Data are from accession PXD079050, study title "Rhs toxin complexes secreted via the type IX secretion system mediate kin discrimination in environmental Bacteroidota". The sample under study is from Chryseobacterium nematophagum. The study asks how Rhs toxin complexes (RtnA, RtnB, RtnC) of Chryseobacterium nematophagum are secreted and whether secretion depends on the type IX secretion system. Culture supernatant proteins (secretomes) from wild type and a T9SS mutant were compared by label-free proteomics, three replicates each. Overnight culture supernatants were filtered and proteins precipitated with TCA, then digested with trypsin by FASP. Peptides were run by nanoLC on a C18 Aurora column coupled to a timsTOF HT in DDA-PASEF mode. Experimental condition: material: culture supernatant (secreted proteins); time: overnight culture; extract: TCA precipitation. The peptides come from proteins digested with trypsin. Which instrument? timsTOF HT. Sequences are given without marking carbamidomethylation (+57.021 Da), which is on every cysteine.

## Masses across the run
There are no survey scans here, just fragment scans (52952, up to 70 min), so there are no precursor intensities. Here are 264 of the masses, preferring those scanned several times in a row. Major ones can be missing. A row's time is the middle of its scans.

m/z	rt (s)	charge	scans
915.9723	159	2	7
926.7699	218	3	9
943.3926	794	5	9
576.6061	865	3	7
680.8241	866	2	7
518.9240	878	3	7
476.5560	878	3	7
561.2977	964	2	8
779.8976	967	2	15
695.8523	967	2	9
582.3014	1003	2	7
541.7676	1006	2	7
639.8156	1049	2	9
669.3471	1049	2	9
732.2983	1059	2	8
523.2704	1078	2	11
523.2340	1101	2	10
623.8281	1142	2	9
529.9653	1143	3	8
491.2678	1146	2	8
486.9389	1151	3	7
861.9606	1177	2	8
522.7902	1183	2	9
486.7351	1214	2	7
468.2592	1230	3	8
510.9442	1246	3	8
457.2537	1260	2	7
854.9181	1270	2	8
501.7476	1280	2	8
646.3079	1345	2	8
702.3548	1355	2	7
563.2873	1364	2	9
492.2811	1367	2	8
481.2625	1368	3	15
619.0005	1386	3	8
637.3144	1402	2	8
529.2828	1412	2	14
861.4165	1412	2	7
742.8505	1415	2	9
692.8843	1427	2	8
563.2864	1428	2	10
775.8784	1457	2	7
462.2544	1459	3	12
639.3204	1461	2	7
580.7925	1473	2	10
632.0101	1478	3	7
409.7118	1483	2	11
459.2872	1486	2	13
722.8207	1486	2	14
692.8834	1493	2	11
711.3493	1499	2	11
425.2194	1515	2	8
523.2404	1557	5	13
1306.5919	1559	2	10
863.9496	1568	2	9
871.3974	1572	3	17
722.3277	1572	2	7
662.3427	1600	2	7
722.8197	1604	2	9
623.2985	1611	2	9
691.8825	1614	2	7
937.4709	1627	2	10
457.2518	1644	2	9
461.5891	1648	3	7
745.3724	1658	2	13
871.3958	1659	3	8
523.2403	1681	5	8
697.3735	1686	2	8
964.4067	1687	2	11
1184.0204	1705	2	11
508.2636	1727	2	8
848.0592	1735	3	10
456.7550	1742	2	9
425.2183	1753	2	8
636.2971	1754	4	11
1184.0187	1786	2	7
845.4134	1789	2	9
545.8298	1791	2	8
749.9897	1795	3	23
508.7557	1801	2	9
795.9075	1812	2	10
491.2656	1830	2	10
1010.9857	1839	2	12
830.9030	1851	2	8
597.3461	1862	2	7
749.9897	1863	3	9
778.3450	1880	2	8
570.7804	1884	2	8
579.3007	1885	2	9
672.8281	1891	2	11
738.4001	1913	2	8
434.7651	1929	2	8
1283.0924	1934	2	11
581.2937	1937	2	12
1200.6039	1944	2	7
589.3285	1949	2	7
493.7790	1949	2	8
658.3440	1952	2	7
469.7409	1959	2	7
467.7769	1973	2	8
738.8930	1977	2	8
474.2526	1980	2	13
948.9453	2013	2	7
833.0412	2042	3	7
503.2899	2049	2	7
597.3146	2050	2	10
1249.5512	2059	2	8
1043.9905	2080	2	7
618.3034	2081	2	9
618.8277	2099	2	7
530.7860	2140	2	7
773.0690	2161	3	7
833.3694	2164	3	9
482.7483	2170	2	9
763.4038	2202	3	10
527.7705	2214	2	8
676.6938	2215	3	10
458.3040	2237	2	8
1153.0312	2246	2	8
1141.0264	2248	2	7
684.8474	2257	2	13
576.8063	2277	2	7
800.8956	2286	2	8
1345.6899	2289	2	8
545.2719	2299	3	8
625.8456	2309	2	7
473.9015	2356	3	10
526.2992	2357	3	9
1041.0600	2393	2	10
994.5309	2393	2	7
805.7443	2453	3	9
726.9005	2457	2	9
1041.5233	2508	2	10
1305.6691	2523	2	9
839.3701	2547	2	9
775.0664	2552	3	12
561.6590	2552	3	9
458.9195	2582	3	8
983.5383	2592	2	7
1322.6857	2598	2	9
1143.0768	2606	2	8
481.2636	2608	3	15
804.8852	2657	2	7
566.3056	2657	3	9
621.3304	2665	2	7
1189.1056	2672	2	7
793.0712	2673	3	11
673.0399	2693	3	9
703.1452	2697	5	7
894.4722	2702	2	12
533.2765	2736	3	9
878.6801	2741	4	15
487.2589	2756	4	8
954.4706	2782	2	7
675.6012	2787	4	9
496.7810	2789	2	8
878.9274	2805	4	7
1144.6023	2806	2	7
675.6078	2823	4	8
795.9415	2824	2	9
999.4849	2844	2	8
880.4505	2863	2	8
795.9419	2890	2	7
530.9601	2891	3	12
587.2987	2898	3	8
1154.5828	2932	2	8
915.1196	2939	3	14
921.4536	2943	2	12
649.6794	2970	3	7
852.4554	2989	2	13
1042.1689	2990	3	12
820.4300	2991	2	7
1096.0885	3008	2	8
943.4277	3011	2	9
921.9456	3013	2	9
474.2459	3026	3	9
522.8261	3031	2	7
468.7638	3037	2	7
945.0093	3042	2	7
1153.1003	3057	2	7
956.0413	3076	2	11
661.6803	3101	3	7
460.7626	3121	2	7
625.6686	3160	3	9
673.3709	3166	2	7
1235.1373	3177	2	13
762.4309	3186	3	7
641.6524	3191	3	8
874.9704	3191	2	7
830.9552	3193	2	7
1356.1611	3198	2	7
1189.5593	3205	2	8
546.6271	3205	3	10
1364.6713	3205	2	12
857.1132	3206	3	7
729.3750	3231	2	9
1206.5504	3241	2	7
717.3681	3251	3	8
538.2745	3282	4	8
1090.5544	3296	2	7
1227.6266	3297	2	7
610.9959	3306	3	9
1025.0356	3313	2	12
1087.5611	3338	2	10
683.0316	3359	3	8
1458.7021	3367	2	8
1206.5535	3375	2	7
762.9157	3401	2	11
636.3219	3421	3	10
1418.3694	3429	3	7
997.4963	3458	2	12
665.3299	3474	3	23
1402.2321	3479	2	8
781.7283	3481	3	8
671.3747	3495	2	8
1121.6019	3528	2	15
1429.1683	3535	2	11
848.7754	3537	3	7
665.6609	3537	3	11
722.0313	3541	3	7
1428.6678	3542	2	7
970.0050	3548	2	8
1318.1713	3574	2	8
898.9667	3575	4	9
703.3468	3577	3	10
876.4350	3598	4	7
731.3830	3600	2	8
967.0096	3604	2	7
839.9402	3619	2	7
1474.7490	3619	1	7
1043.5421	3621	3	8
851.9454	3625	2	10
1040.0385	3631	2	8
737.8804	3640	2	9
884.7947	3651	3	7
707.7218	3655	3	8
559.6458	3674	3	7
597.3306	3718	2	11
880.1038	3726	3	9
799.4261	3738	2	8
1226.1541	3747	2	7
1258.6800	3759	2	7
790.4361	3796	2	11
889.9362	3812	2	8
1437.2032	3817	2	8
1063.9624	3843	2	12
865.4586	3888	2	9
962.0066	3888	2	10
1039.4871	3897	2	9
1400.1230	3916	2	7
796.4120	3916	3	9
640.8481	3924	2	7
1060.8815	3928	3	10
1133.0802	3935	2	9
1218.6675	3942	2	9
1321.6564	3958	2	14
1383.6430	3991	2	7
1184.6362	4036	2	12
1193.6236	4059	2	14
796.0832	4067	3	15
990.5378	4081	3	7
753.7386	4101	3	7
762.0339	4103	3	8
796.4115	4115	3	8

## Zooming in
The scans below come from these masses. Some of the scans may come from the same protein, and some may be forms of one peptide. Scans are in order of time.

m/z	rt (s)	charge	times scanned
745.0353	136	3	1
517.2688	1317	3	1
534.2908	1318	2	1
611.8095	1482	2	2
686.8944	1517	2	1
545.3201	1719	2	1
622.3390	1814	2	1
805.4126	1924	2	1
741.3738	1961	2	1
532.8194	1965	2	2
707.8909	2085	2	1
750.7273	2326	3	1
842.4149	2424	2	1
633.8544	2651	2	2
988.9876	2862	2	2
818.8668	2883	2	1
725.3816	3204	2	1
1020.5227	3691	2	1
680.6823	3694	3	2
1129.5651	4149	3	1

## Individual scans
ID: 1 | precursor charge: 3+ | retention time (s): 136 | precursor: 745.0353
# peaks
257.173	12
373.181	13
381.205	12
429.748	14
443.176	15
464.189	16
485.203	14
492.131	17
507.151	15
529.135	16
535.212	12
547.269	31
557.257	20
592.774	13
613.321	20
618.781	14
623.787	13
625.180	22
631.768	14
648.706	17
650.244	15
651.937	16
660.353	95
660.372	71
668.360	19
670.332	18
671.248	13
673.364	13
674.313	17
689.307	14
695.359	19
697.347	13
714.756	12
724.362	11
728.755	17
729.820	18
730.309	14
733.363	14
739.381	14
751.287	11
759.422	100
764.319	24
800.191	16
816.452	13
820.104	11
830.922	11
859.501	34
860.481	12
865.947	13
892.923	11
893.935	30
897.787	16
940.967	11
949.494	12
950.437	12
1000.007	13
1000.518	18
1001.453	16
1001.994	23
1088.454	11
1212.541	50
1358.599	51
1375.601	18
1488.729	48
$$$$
Peak assignments: y5 at 547.27 | y6 at 660.35 | y7 at 759.42 | y8^2 at 429.75 | y15^2 at 892.92 | y17^2 at 1000.01 | b10 at 1212.54 | b11 at 1375.60 | y16-NH3^2 at 940.97
Possible peptides:
#1 AYTLFEKDDEYVVIDGEVK, 0.90

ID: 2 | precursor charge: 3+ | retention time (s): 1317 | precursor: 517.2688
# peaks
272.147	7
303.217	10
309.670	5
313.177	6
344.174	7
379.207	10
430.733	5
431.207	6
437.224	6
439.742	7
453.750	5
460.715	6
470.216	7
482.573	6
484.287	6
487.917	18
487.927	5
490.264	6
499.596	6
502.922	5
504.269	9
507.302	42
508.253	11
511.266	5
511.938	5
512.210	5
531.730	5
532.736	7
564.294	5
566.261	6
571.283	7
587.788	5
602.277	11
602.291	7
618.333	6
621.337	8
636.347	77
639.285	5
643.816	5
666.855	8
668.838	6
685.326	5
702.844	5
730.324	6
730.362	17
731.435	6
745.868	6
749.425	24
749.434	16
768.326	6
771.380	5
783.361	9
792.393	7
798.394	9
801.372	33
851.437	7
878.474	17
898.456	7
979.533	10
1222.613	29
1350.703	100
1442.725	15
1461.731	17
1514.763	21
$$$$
Peak assignments: y2 at 303.22 | y4 at 507.30 | y5 at 636.35 | y6 at 749.43 | y7 at 878.47 | y7^2 at 439.74 | y8 at 979.53 | y8^2 at 490.26 | y10 at 1222.61 | y11 at 1350.70 | b5 at 571.28 | b7 at 801.37 | y5-H2O at 618.33 | y5-H2O^2 at 309.67 | y7-H2O^2 at 430.73 | y11-H2O^2 at 666.86 | y12-NH3 at 1461.73 | b7-H2O at 783.36 | precursor-H2O^3 at 511.27
Possible peptides:
#1 AQKNETELEGFRK, 0.99

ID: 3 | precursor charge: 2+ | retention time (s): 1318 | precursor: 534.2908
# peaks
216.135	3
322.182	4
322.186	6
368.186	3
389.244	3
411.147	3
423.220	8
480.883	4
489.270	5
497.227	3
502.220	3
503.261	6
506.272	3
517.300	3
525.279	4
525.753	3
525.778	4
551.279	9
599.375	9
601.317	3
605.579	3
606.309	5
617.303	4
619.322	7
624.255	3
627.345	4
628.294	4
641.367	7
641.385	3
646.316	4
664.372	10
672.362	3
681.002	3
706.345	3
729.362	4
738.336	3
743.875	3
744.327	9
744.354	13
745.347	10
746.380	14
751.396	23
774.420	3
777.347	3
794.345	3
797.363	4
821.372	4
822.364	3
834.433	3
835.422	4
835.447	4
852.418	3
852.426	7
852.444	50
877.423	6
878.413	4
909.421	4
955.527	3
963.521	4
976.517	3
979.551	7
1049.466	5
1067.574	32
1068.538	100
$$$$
Peak assignments: y3 at 423.22 | y4 at 551.28 | y5 at 664.37 | y6 at 751.40 | y7 at 852.44 | b2 at 216.14 | b5 at 517.30 | y7-H2O at 834.43 | y7-NH3 at 835.42 | y8-NH3 at 963.52 | b6-H2O at 627.35 | b7-H2O at 774.42 | precursor-H2O^2 at 525.28 | precursor-NH3^2 at 525.78 | precursor at 1067.57
Possible peptides:
#1 SKTSIQFEK, 0.99

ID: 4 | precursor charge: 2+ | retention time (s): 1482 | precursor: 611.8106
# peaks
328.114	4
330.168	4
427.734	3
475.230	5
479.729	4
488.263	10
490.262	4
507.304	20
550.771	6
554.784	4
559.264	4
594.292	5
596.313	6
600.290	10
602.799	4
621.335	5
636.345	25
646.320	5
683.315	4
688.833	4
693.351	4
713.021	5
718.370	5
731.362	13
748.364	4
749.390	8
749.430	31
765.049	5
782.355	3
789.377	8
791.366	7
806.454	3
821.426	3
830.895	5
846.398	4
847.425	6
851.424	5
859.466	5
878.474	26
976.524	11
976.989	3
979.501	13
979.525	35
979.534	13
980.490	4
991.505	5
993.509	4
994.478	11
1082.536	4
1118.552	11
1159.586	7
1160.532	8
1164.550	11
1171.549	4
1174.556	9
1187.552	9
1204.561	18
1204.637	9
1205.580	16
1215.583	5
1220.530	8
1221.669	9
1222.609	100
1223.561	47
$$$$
Relative to scan 2, the neutral mass is about 327.18 Da lighter. The peaks in common include that scan's y4, y5, y6, y7, y8 and y8^2.
Peak assignments: y4 at 507.30 | y5 at 636.35 | y6 at 749.43 | y7 at 878.47 | y8 at 979.53 | y8^2 at 490.26 | y9^2 at 554.78 | b3-NH3 at 328.11 | precursor-H2O^2 at 602.80 | precursor at 1222.61
Possible peptides:
#1 NETELEGFRK, 0.99

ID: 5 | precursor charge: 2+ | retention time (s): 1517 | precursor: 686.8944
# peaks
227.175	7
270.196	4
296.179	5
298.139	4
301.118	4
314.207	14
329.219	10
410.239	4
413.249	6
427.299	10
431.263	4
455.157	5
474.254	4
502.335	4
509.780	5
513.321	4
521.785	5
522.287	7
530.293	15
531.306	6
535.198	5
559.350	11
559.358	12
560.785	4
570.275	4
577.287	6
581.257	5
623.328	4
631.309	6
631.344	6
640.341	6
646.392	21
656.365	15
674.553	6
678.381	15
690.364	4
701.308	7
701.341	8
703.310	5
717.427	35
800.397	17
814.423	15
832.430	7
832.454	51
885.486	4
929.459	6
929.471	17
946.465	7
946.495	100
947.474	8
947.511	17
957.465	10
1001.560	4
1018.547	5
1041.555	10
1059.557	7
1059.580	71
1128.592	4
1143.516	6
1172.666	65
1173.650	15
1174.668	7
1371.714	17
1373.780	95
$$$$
Peak assignments: y4 at 502.34 | y5 at 559.36 | y6 at 646.39 | y7 at 717.43 | y8 at 832.45 | y9 at 946.50 | y10 at 1059.58 | y10^2 at 530.29 | y11 at 1172.67 | b3 at 314.21 | b4 at 427.30 | b6 at 656.37 | b8 at 814.42 | y9-NH3 at 929.47 | y10-NH3^2 at 521.79 | precursor-NH3^2 at 678.38 | II internal at 227.18 | GKQV internal at 413.25
Possible peptides:
#1 SIIINDASGKQVK, 0.99

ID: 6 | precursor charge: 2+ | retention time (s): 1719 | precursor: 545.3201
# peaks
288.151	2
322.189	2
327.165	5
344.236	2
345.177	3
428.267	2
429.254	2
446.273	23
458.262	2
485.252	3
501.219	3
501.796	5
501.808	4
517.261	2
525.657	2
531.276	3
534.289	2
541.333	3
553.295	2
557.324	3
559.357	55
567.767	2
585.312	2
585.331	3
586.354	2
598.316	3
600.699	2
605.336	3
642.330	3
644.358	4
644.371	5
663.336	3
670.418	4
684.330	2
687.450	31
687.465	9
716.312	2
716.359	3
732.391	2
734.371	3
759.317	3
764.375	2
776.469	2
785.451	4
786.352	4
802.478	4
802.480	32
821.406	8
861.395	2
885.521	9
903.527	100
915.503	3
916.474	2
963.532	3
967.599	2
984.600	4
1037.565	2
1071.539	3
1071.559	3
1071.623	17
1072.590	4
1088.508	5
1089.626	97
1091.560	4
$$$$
Peak assignments: y4 at 446.27 | y5 at 559.36 | y6 at 687.45 | y7 at 802.48 | y8 at 903.53 | y9^2 at 501.80 | b3 at 288.15 | b5 at 531.28 | b6 at 644.36 | b9 at 915.50 | b9^2 at 458.26 | y4-H2O at 428.27 | y4-NH3 at 429.25 | y6-NH3 at 670.42 | y7-NH3 at 785.45 | y8-H2O at 885.52 | y9-H2O at 984.60 | precursor at 1089.63 | TDK-H2O internal at 327.17 | TDK internal at 345.18
Possible peptides:
#1 SVTDKLSAIR, 0.99

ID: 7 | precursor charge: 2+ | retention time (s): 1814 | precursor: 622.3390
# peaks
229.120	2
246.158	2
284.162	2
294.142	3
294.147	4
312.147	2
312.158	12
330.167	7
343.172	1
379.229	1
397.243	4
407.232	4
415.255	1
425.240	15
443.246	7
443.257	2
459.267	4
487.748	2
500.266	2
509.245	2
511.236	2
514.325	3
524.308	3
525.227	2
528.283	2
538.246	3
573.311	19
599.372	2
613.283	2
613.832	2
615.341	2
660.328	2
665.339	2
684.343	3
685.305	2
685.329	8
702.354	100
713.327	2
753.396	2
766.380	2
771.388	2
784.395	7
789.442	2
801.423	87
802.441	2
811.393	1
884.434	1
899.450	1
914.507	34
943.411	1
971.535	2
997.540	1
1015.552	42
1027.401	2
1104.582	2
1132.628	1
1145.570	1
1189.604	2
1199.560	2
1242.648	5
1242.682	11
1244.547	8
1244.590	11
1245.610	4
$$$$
Peak assignments: y2 at 246.16 | y4 at 459.27 | y5 at 573.31 | y6 at 702.35 | y7 at 801.42 | y8 at 914.51 | y9 at 1015.55 | b2 at 229.12 | b3 at 330.17 | b4 at 443.25 | b8 at 899.45 | y6-H2O at 684.34 | y6-NH3 at 685.33 | y6-NH3^2 at 343.17 | y7-NH3 at 784.40 | y9-H2O at 997.54 | b3-H2O at 312.16 | b4-H2O at 425.24 | b5-H2O at 524.31 | a4 at 415.26
Possible peptides:
#1 EVTLVENNVAR, 0.99

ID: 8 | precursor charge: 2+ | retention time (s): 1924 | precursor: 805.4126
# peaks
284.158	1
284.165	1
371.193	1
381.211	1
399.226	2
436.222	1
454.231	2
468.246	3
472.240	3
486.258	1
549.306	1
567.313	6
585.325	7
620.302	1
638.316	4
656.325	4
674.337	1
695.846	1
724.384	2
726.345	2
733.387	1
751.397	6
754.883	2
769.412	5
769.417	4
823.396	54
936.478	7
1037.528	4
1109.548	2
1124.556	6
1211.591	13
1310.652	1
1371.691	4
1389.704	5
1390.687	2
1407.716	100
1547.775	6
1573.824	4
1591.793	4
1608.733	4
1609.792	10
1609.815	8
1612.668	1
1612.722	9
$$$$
Peak assignments: y3 at 381.21 | y4 at 468.25 | y7 at 726.35 | y8 at 823.40 | y9 at 936.48 | y10 at 1037.53 | y11 at 1124.56 | y12 at 1211.59 | y13 at 1310.65 | y14 at 1407.72 | y15^2 at 754.88 | b4 at 399.23 | b5 at 486.26 | b7 at 674.34 | y14-H2O at 1389.70 | y14-NH3 at 1390.69 | y14-NH3^2 at 695.85 | b7-H2O at 656.33 | b8-H2O at 769.41 | precursor at 1609.82 | PVSS internal at 371.19 | PVSST internal at 472.24 | PVSSTI internal at 585.33
Possible peptides:
#1 TTPVSSTIPSGNSFSK, 0.99

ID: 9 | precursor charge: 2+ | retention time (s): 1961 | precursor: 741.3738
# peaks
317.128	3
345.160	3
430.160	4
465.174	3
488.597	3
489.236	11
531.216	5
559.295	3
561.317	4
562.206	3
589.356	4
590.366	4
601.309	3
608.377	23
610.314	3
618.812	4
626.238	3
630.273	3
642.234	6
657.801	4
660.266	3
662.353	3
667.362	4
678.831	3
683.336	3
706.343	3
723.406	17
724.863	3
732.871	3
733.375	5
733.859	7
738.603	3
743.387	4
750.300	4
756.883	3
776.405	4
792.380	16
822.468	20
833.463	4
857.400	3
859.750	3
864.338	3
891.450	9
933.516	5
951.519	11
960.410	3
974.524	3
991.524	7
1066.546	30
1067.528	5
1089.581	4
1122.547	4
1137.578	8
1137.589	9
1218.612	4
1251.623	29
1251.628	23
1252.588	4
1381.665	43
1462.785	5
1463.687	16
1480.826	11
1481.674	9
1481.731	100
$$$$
Peak assignments: y5 at 608.38 | y6 at 723.41 | y7 at 822.47 | y8 at 951.52 | y9 at 1066.55 | y10 at 1137.58 | y11 at 1251.62 | b3 at 345.16 | b5 at 531.22 | b6 at 660.27 | y8-H2O at 933.52 | precursor at 1481.73 | MNA internal at 317.13 | NADE internal at 430.16
Possible peptides:
#1 VMNADEVDGYLKK, 0.99

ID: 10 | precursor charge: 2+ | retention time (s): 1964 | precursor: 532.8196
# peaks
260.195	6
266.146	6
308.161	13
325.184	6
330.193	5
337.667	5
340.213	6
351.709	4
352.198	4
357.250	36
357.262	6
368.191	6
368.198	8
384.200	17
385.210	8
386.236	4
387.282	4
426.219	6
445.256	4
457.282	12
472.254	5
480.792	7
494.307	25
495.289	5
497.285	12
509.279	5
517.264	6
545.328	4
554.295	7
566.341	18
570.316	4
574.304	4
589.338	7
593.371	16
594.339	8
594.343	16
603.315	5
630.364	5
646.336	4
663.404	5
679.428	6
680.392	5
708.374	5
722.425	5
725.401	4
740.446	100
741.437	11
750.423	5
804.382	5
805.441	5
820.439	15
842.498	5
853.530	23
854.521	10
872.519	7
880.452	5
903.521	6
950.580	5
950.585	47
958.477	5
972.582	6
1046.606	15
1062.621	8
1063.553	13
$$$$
Peak assignments: y2 at 260.20 | y3 at 357.25 | y4 at 494.31 | y5 at 593.37 | y6 at 740.45 | y7 at 853.53 | y8 at 950.58 | b3 at 325.18 | b4 at 472.25 | b6 at 708.37 | b7 at 805.44 | b3-NH3 at 308.16 | b5-NH3 at 554.30 | FVH internal at 384.20 | PIFV internal at 457.28 | IFVH internal at 497.29 | PIFVH internal at 594.34
Possible peptides:
#1 NPIFVHPLK, 0.99

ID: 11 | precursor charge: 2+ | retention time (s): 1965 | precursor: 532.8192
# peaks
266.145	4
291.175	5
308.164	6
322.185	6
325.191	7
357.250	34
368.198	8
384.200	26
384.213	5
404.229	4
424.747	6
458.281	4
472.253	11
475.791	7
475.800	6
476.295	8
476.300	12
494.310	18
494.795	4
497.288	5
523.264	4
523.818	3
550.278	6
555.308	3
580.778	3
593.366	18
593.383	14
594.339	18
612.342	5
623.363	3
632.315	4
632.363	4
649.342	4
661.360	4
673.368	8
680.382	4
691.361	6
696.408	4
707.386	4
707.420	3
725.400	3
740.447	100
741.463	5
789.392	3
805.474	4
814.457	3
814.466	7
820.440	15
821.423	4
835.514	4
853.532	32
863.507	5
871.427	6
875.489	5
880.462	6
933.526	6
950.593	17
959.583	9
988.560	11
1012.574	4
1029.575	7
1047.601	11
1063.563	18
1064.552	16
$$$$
The same precursor as scan 10 and at about the same time. Recurring here: that scan's b3, b4, y3, y4, y5, y6, y7 and y8.
Peak assignments: y3 at 357.25 | y4 at 494.31 | y5 at 593.38 | y6 at 740.45 | y7 at 853.53 | y8 at 950.59 | y8^2 at 475.79 | b3 at 325.19 | b4 at 472.25 | y4-H2O at 476.30 | b3-NH3 at 308.16 | b6-NH3 at 691.36 | precursor-H2O^2 at 523.82 | IFVH internal at 497.29 | PIFVH internal at 594.34 | y8^2 iso1 at 476.30
Possible peptides:
#1 NPIFVHPLK, 0.99

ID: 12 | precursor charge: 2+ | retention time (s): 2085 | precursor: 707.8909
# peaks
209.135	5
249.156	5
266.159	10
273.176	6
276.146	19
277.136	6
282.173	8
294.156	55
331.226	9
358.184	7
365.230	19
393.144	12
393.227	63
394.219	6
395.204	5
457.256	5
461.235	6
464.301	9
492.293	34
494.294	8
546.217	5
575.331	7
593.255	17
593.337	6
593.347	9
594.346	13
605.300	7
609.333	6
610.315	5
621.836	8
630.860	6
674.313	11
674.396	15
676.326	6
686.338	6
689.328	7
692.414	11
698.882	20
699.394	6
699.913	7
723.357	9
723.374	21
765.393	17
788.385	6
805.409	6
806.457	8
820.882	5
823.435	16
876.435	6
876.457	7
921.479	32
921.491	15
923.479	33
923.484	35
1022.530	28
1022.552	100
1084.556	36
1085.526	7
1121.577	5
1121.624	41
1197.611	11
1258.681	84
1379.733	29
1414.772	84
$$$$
Peak assignments: y4 at 494.29 | y5 at 609.33 | y6 at 723.37 | y8 at 923.48 | y9 at 1022.55 | y10 at 1121.62 | y11 at 1258.68 | b3 at 294.16 | b4 at 393.23 | b5 at 492.29 | b6 at 593.34 | b7 at 692.41 | b8 at 806.46 | b9 at 921.48 | b9^2 at 461.24 | b10 at 1084.56 | b11 at 1197.61 | y7-NH3 at 805.41 | b3-H2O at 276.15 | b6-H2O at 575.33 | b7-H2O at 674.40 | a3 at 266.16 | a4 at 365.23 | a5 at 464.30 | precursor-H2O^2 at 698.88 | precursor at 1414.77 | NDY internal at 393.14
Possible peptides:
#1 GVHVVTVNDYLAK, 0.99

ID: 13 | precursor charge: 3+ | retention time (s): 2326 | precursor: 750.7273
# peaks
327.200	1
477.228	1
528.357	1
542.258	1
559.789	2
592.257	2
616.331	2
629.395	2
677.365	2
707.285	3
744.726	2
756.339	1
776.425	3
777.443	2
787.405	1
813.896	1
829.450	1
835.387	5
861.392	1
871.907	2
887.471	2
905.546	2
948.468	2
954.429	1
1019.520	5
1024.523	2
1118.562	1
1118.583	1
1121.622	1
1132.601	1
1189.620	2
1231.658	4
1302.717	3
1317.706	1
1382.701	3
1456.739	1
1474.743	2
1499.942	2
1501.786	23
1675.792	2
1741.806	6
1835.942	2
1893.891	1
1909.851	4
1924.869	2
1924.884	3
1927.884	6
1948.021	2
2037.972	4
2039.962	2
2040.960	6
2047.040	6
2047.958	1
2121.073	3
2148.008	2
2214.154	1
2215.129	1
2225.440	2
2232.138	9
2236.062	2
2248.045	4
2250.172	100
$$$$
Peak assignments: y5 at 477.23 | y6 at 592.26 | y7 at 707.29 | y8 at 835.39 | y9 at 948.47 | y11 at 1118.56 | y11^2 at 559.79 | y12 at 1231.66 | y12^2 at 616.33 | y14 at 1474.74 | y15^2 at 787.41 | y17 at 1835.94 | b6 at 677.37 | b7 at 776.43 | b9 at 1019.52 | b10 at 1132.60 | b11 at 1189.62 | b12 at 1302.72 | b16^2 at 887.47 | b19 at 2047.04 | y14-H2O at 1456.74 | y19-NH3^2 at 1024.52 | precursor-H2O^3 at 744.73 | precursor at 2250.17
Possible peptides:
#1 KGTQYVVQDLGIIKDDASN(deam)GK, 0.95

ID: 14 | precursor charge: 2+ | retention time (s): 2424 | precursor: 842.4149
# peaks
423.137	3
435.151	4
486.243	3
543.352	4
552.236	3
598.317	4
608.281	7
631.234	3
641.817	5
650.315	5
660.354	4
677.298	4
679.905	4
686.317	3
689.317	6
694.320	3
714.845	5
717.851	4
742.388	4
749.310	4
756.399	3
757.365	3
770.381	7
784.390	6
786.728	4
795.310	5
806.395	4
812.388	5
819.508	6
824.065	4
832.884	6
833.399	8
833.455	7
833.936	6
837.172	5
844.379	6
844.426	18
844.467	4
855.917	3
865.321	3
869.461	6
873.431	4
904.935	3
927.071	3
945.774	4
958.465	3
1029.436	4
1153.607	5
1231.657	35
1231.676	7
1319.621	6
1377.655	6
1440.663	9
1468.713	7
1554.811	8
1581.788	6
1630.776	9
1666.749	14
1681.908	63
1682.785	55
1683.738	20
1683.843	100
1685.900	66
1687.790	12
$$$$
Peak assignments: y5 at 543.35 | y7 at 819.51 | y11 at 1231.66 | b8 at 865.32 | b13 at 1440.66 | b4-H2O at 435.15 | precursor-H2O^2 at 833.40
Possible peptides:
#1 SYSDPDAEYIVTVPK, 0.90

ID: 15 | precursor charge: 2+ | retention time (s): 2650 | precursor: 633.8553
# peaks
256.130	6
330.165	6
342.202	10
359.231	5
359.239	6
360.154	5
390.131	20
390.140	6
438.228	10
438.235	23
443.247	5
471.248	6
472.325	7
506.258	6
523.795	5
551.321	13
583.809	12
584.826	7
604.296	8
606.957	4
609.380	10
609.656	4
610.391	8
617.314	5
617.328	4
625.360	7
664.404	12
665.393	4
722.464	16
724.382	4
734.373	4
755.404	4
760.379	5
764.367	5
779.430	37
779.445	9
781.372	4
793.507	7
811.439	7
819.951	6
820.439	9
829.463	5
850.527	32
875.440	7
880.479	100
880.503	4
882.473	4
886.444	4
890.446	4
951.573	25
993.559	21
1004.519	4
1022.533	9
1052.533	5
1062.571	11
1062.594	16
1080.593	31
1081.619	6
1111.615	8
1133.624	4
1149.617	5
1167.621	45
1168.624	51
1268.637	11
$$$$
Peak assignments: y3 at 438.24 | y4 at 551.32 | y5 at 664.40 | y6 at 779.43 | y7 at 880.48 | y8 at 993.56 | y9 at 1080.59 | y10 at 1167.62 | b8 at 829.46 | y9-H2O at 1062.59 | y10-H2O at 1149.62 | b3-H2O at 256.13 | ITD internal at 330.17 | DLI internal at 342.20 | ITDL internal at 443.25 | y10 iso1 at 1168.62
Possible peptides:
#1 VSSITDLIYQK, 0.99

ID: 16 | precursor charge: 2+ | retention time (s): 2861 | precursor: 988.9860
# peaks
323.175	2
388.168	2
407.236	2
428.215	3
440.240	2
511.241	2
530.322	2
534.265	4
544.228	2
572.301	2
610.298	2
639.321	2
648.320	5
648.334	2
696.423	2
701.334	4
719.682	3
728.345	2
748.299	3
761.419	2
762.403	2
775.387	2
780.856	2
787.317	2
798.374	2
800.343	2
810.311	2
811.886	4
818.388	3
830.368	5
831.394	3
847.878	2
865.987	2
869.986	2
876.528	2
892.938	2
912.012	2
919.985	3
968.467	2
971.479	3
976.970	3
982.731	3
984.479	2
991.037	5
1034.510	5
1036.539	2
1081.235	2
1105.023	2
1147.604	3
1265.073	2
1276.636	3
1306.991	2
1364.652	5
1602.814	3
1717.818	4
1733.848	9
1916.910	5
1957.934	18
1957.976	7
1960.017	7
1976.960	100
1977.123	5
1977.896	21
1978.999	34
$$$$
Peak assignments: y4 at 534.27 | y5 at 648.32 | y8 at 1034.51 | y9 at 1147.60 | y10 at 1276.64 | b5 at 572.30 | b6 at 701.33 | b7 at 830.37 | y14-NH3 at 1717.82 | precursor at 1976.96
Possible peptides:
#1 EILSEEEISWLNSYHK, 0.90

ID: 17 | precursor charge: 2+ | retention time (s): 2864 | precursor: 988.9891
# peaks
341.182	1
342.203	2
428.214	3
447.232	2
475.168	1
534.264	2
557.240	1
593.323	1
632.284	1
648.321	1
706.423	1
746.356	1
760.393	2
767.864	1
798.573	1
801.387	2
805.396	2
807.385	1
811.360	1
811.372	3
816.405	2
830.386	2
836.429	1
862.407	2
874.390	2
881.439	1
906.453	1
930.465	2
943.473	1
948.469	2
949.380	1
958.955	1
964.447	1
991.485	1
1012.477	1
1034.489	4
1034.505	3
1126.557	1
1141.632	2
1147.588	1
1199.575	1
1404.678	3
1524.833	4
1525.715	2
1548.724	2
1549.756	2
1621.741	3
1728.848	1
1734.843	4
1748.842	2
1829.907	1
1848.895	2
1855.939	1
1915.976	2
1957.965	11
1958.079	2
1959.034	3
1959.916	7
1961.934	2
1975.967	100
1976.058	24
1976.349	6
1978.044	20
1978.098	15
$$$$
The same precursor as scan 16 and at about the same time. Recurring here: scan 16's b7, y4, y5, y8 and y9.
Peak assignments: y3 at 447.23 | y4 at 534.26 | y5 at 648.32 | y8 at 1034.51 | y9 at 1147.59 | y12^2 at 767.86 | y13 at 1621.74 | y13^2 at 811.37 | y14 at 1734.84 | b7 at 830.39 | b8 at 943.47 | y7-NH3 at 930.47 | y15-H2O at 1829.91 | b9-H2O at 1012.48
Possible peptides:
#1 EILSEEEISWLNSYHK, 0.90

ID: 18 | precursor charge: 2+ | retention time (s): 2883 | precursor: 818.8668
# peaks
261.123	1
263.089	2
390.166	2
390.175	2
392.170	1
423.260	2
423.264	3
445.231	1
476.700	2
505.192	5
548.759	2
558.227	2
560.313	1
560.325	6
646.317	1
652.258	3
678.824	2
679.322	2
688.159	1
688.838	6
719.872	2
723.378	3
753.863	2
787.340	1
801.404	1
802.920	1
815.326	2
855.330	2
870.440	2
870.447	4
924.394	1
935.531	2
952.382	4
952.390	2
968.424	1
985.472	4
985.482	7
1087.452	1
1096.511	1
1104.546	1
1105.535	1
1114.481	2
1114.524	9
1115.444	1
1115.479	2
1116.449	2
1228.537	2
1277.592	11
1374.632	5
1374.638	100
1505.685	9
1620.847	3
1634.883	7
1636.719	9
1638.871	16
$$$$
Peak assignments: y3 at 423.26 | y4 at 560.31 | y5 at 723.38 | y6 at 870.45 | y7 at 985.48 | y8 at 1114.52 | y9 at 1277.59 | y10 at 1374.64 | y11 at 1505.69 | b2 at 263.09 | b5 at 652.26 | y8-H2O at 1096.51 | y8-H2O^2 at 548.76 | y10-H2O^2 at 678.82 | b4-H2O at 505.19 | precursor at 1636.72 | PY internal at 261.12 | PYE internal at 390.17 | PYEDFY internal at 815.33 | y10-H2O^2 iso1 at 679.32
Possible peptides:
#1 MMPYEDFYHYLK, 0.99

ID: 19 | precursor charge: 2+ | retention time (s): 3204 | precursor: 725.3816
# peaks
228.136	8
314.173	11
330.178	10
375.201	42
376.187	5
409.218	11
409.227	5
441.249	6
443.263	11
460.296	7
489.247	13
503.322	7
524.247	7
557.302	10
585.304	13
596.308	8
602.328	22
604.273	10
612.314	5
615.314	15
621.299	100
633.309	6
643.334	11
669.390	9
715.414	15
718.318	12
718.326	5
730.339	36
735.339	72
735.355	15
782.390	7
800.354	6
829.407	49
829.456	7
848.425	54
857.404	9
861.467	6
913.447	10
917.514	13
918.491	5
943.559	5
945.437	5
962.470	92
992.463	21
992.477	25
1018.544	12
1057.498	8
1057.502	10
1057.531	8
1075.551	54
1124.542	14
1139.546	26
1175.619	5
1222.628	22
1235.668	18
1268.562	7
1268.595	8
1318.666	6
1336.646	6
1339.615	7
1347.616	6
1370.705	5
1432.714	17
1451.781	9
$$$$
Peak assignments: y3 at 409.22 | y4 at 524.25 | y5 at 621.30 | y6 at 735.34 | y7 at 848.43 | y8 at 962.47 | y9 at 1075.55 | y10 at 1222.63 | y11 at 1336.65 | b2 at 228.14 | b3 at 375.20 | b5 at 602.33 | b6 at 715.41 | b7 at 829.46 | y5-NH3 at 604.27 | y6-NH3 at 718.32 | y8-NH3 at 945.44 | y9-H2O at 1057.53 | y11-H2O at 1318.67 | b5-NH3 at 585.30 | NFLN internal at 489.25
Possible peptides:
#1 INFLNLNPDFSR, 0.99

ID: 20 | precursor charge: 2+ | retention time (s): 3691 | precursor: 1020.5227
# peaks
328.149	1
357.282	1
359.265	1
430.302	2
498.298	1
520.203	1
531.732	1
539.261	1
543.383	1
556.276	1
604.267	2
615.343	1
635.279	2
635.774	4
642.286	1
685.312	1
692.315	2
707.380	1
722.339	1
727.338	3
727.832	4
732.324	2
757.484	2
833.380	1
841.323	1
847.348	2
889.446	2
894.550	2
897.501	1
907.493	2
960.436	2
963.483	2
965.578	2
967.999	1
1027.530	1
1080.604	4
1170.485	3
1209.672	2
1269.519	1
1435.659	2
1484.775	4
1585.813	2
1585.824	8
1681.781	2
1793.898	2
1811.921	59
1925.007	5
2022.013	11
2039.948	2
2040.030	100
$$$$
Peak assignments: y3 at 359.27 | y4 at 430.30 | y5 at 543.38 | y7 at 757.48 | y8 at 894.55 | y9 at 965.58 | y10 at 1080.60 | y13 at 1484.78 | y14 at 1585.82 | y16 at 1811.92 | y17 at 1925.01 | b8 at 960.44 | b11^2 at 642.29 | b15 at 1681.78 | y16-H2O at 1793.90 | b6-H2O at 685.31 | precursor at 2040.03 | PET internal at 328.15 | FEQD internal at 520.20 | PETFE internal at 604.27 | PETFEQ internal at 732.32
Possible peptides:
#1 DIPETFEQDAHDVIAVLK, 0.99

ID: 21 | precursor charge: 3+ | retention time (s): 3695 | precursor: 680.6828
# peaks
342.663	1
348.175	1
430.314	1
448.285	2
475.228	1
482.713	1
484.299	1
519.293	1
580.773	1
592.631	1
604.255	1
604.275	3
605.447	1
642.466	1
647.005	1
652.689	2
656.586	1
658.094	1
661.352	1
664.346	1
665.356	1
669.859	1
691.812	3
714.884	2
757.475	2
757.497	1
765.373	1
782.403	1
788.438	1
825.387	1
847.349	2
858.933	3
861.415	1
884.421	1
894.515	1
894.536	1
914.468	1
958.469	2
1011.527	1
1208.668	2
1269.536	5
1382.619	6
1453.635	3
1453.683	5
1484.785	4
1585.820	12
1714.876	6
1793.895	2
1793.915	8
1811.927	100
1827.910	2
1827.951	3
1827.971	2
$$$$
The same neutral mass as scan 20, at another charge and at about the same time. Shared peaks include that scan's y7, y8, y13, y14 and y16.
Peak assignments: y6 at 642.47 | y7 at 757.48 | y8 at 894.54 | y11 at 1208.67 | y13 at 1484.79 | y14 at 1585.82 | y15 at 1714.88 | y16 at 1811.93 | y16-H2O at 1793.92
Possible peptides:
#1 DIPETFEQDAHDVIAVLK, 0.90

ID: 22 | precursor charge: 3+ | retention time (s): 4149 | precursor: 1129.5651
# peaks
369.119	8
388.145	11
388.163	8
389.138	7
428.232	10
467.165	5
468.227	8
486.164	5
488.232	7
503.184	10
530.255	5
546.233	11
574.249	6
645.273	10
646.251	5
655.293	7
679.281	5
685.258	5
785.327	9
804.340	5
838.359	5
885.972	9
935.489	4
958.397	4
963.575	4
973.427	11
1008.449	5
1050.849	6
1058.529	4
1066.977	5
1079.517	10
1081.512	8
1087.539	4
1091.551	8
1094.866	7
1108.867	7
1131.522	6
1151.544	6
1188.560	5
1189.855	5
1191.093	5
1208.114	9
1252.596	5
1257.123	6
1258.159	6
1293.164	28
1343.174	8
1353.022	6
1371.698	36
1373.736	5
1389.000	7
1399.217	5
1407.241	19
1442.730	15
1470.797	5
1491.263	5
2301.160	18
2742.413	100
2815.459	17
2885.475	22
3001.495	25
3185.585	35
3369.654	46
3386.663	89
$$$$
Peak assignments: y4 at 428.23 | y20 at 2301.16 | y24^2 at 1343.17 | y25 at 2742.41 | y25^2 at 1371.70 | y26^2 at 1407.24 | y27^2 at 1442.73 | y29 at 3185.59 | y30^3 at 1091.55 | b3 at 388.16 | b4 at 503.18 | b6 at 645.27 | b10 at 973.43 | y10-NH3 at 963.58 | y28-H2O^2 at 1491.26 | b4-NH3 at 486.16 | b7-NH3 at 685.26 | b8-H2O at 785.33 | b18-NH3^2 at 1008.45 | precursor at 3386.66
Possible peptides:
#1 NSWDAAGTAVIWDMVHYDVQFIGGVILHSGK, 0.90

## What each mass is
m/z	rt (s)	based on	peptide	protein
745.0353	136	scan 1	AYTLFEKDDEYVVIDGEVK	secA
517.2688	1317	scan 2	AQKNETELEGFRK	Aminopeptidase P family protein (A0A3M7LA11)
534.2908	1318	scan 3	SKTSIQFEK	DUF1599 domain-containing protein (A0A3M7L7F8)
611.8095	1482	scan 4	NETELEGFRK	Aminopeptidase P family protein (A0A3M7LA11)
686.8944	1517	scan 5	SIIINDASGKQVK	T9SS C-terminal target domain-containing protein (A0A3M7L7M7)
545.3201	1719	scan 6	SVTDKLSAIR	Aminopeptidase P family protein (A0A3M7LA11)
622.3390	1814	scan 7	EVTLVENNVAR	T9SS C-terminal target domain-containing protein (A0A3M7LGI3)
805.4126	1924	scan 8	TTPVSSTIPSGNSFSK	T9SS C-terminal target domain-containing protein (A0A3M7L7M7)
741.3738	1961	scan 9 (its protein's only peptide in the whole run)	VMNADEVDGYLKK	DUF4295 domain-containing protein (A0A3M7TJP3) (rests on one peptide)
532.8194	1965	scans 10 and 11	NPIFVHPLK	Aminopeptidase P family protein (A0A3M7LA11)
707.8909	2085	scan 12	GVHVVTVNDYLAK	secA
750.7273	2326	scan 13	KGTQYVVQDLGIIKDDASN(deam)GK	T9SS C-terminal target domain-containing protein (A0A3M7LGI3)
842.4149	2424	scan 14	SYSDPDAEYIVTVPK	T9SS C-terminal target domain-containing protein (A0A3M7L7M7)
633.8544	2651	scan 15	VSSITDLIYQK	DUF1599 domain-containing protein (A0A3M7L7F8)
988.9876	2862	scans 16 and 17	EILSEEEISWLNSYHK	Aminopeptidase P family protein (A0A3M7LA11)
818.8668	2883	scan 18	MMPYEDFYHYLK	Aminopeptidase P family protein (A0A3M7LA11)
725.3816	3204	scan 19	INFLNLNPDFSR	Alpha/beta hydrolase (A0A3M7L943)
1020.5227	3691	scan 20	DIPETFEQDAHDVIAVLK	Alpha/beta hydrolase (A0A3M7L943)
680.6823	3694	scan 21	DIPETFEQDAHDVIAVLK	Alpha/beta hydrolase (A0A3M7L943)
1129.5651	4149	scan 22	NSWDAAGTAVIWDMVHYDVQFIGGVILHSGK	secA

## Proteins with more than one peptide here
- Scans 1, 12 and 22: 3 peptides of Protein translocase subunit SecA (secA, A0A3M7TCD5). These scans cover residues 159-189, 216-228 and 498-516 of its 1024 residues.
- Scans 2, 4, 6, 10, 11, 16, 17 and 18: 6 peptides of Aminopeptidase P family protein (D1632_08100, A0A3M7LA11). These scans cover residues 155-163, 168-177, 248-259, 298-310 and 549-564 of its 589 residues.
- Scans 3 and 15: 2 peptides of DUF1599 domain-containing protein (D1632_13850, A0A3M7L7F8). These scans cover residues 2-10 and 128-138 of its 188 residues.
- Scans 5, 8 and 14: 3 peptides of T9SS C-terminal target domain-containing protein (D1632_13480, A0A3M7L7M7). These scans cover residues 464-478, 550-565 and 863-875 of its 913 residues.
- Scans 7 and 13: 2 peptides of T9SS C-terminal target domain-containing protein (D1632_00030, A0A3M7LGI3). These scans cover residues 117-127 and 164-184 of its 388 residues.
- Scans 19, 20 and 21: 2 peptides of Alpha/beta hydrolase (D1632_12820, A0A3M7L943). These scans cover residues 69-86 and 153-164 of its 258 residues.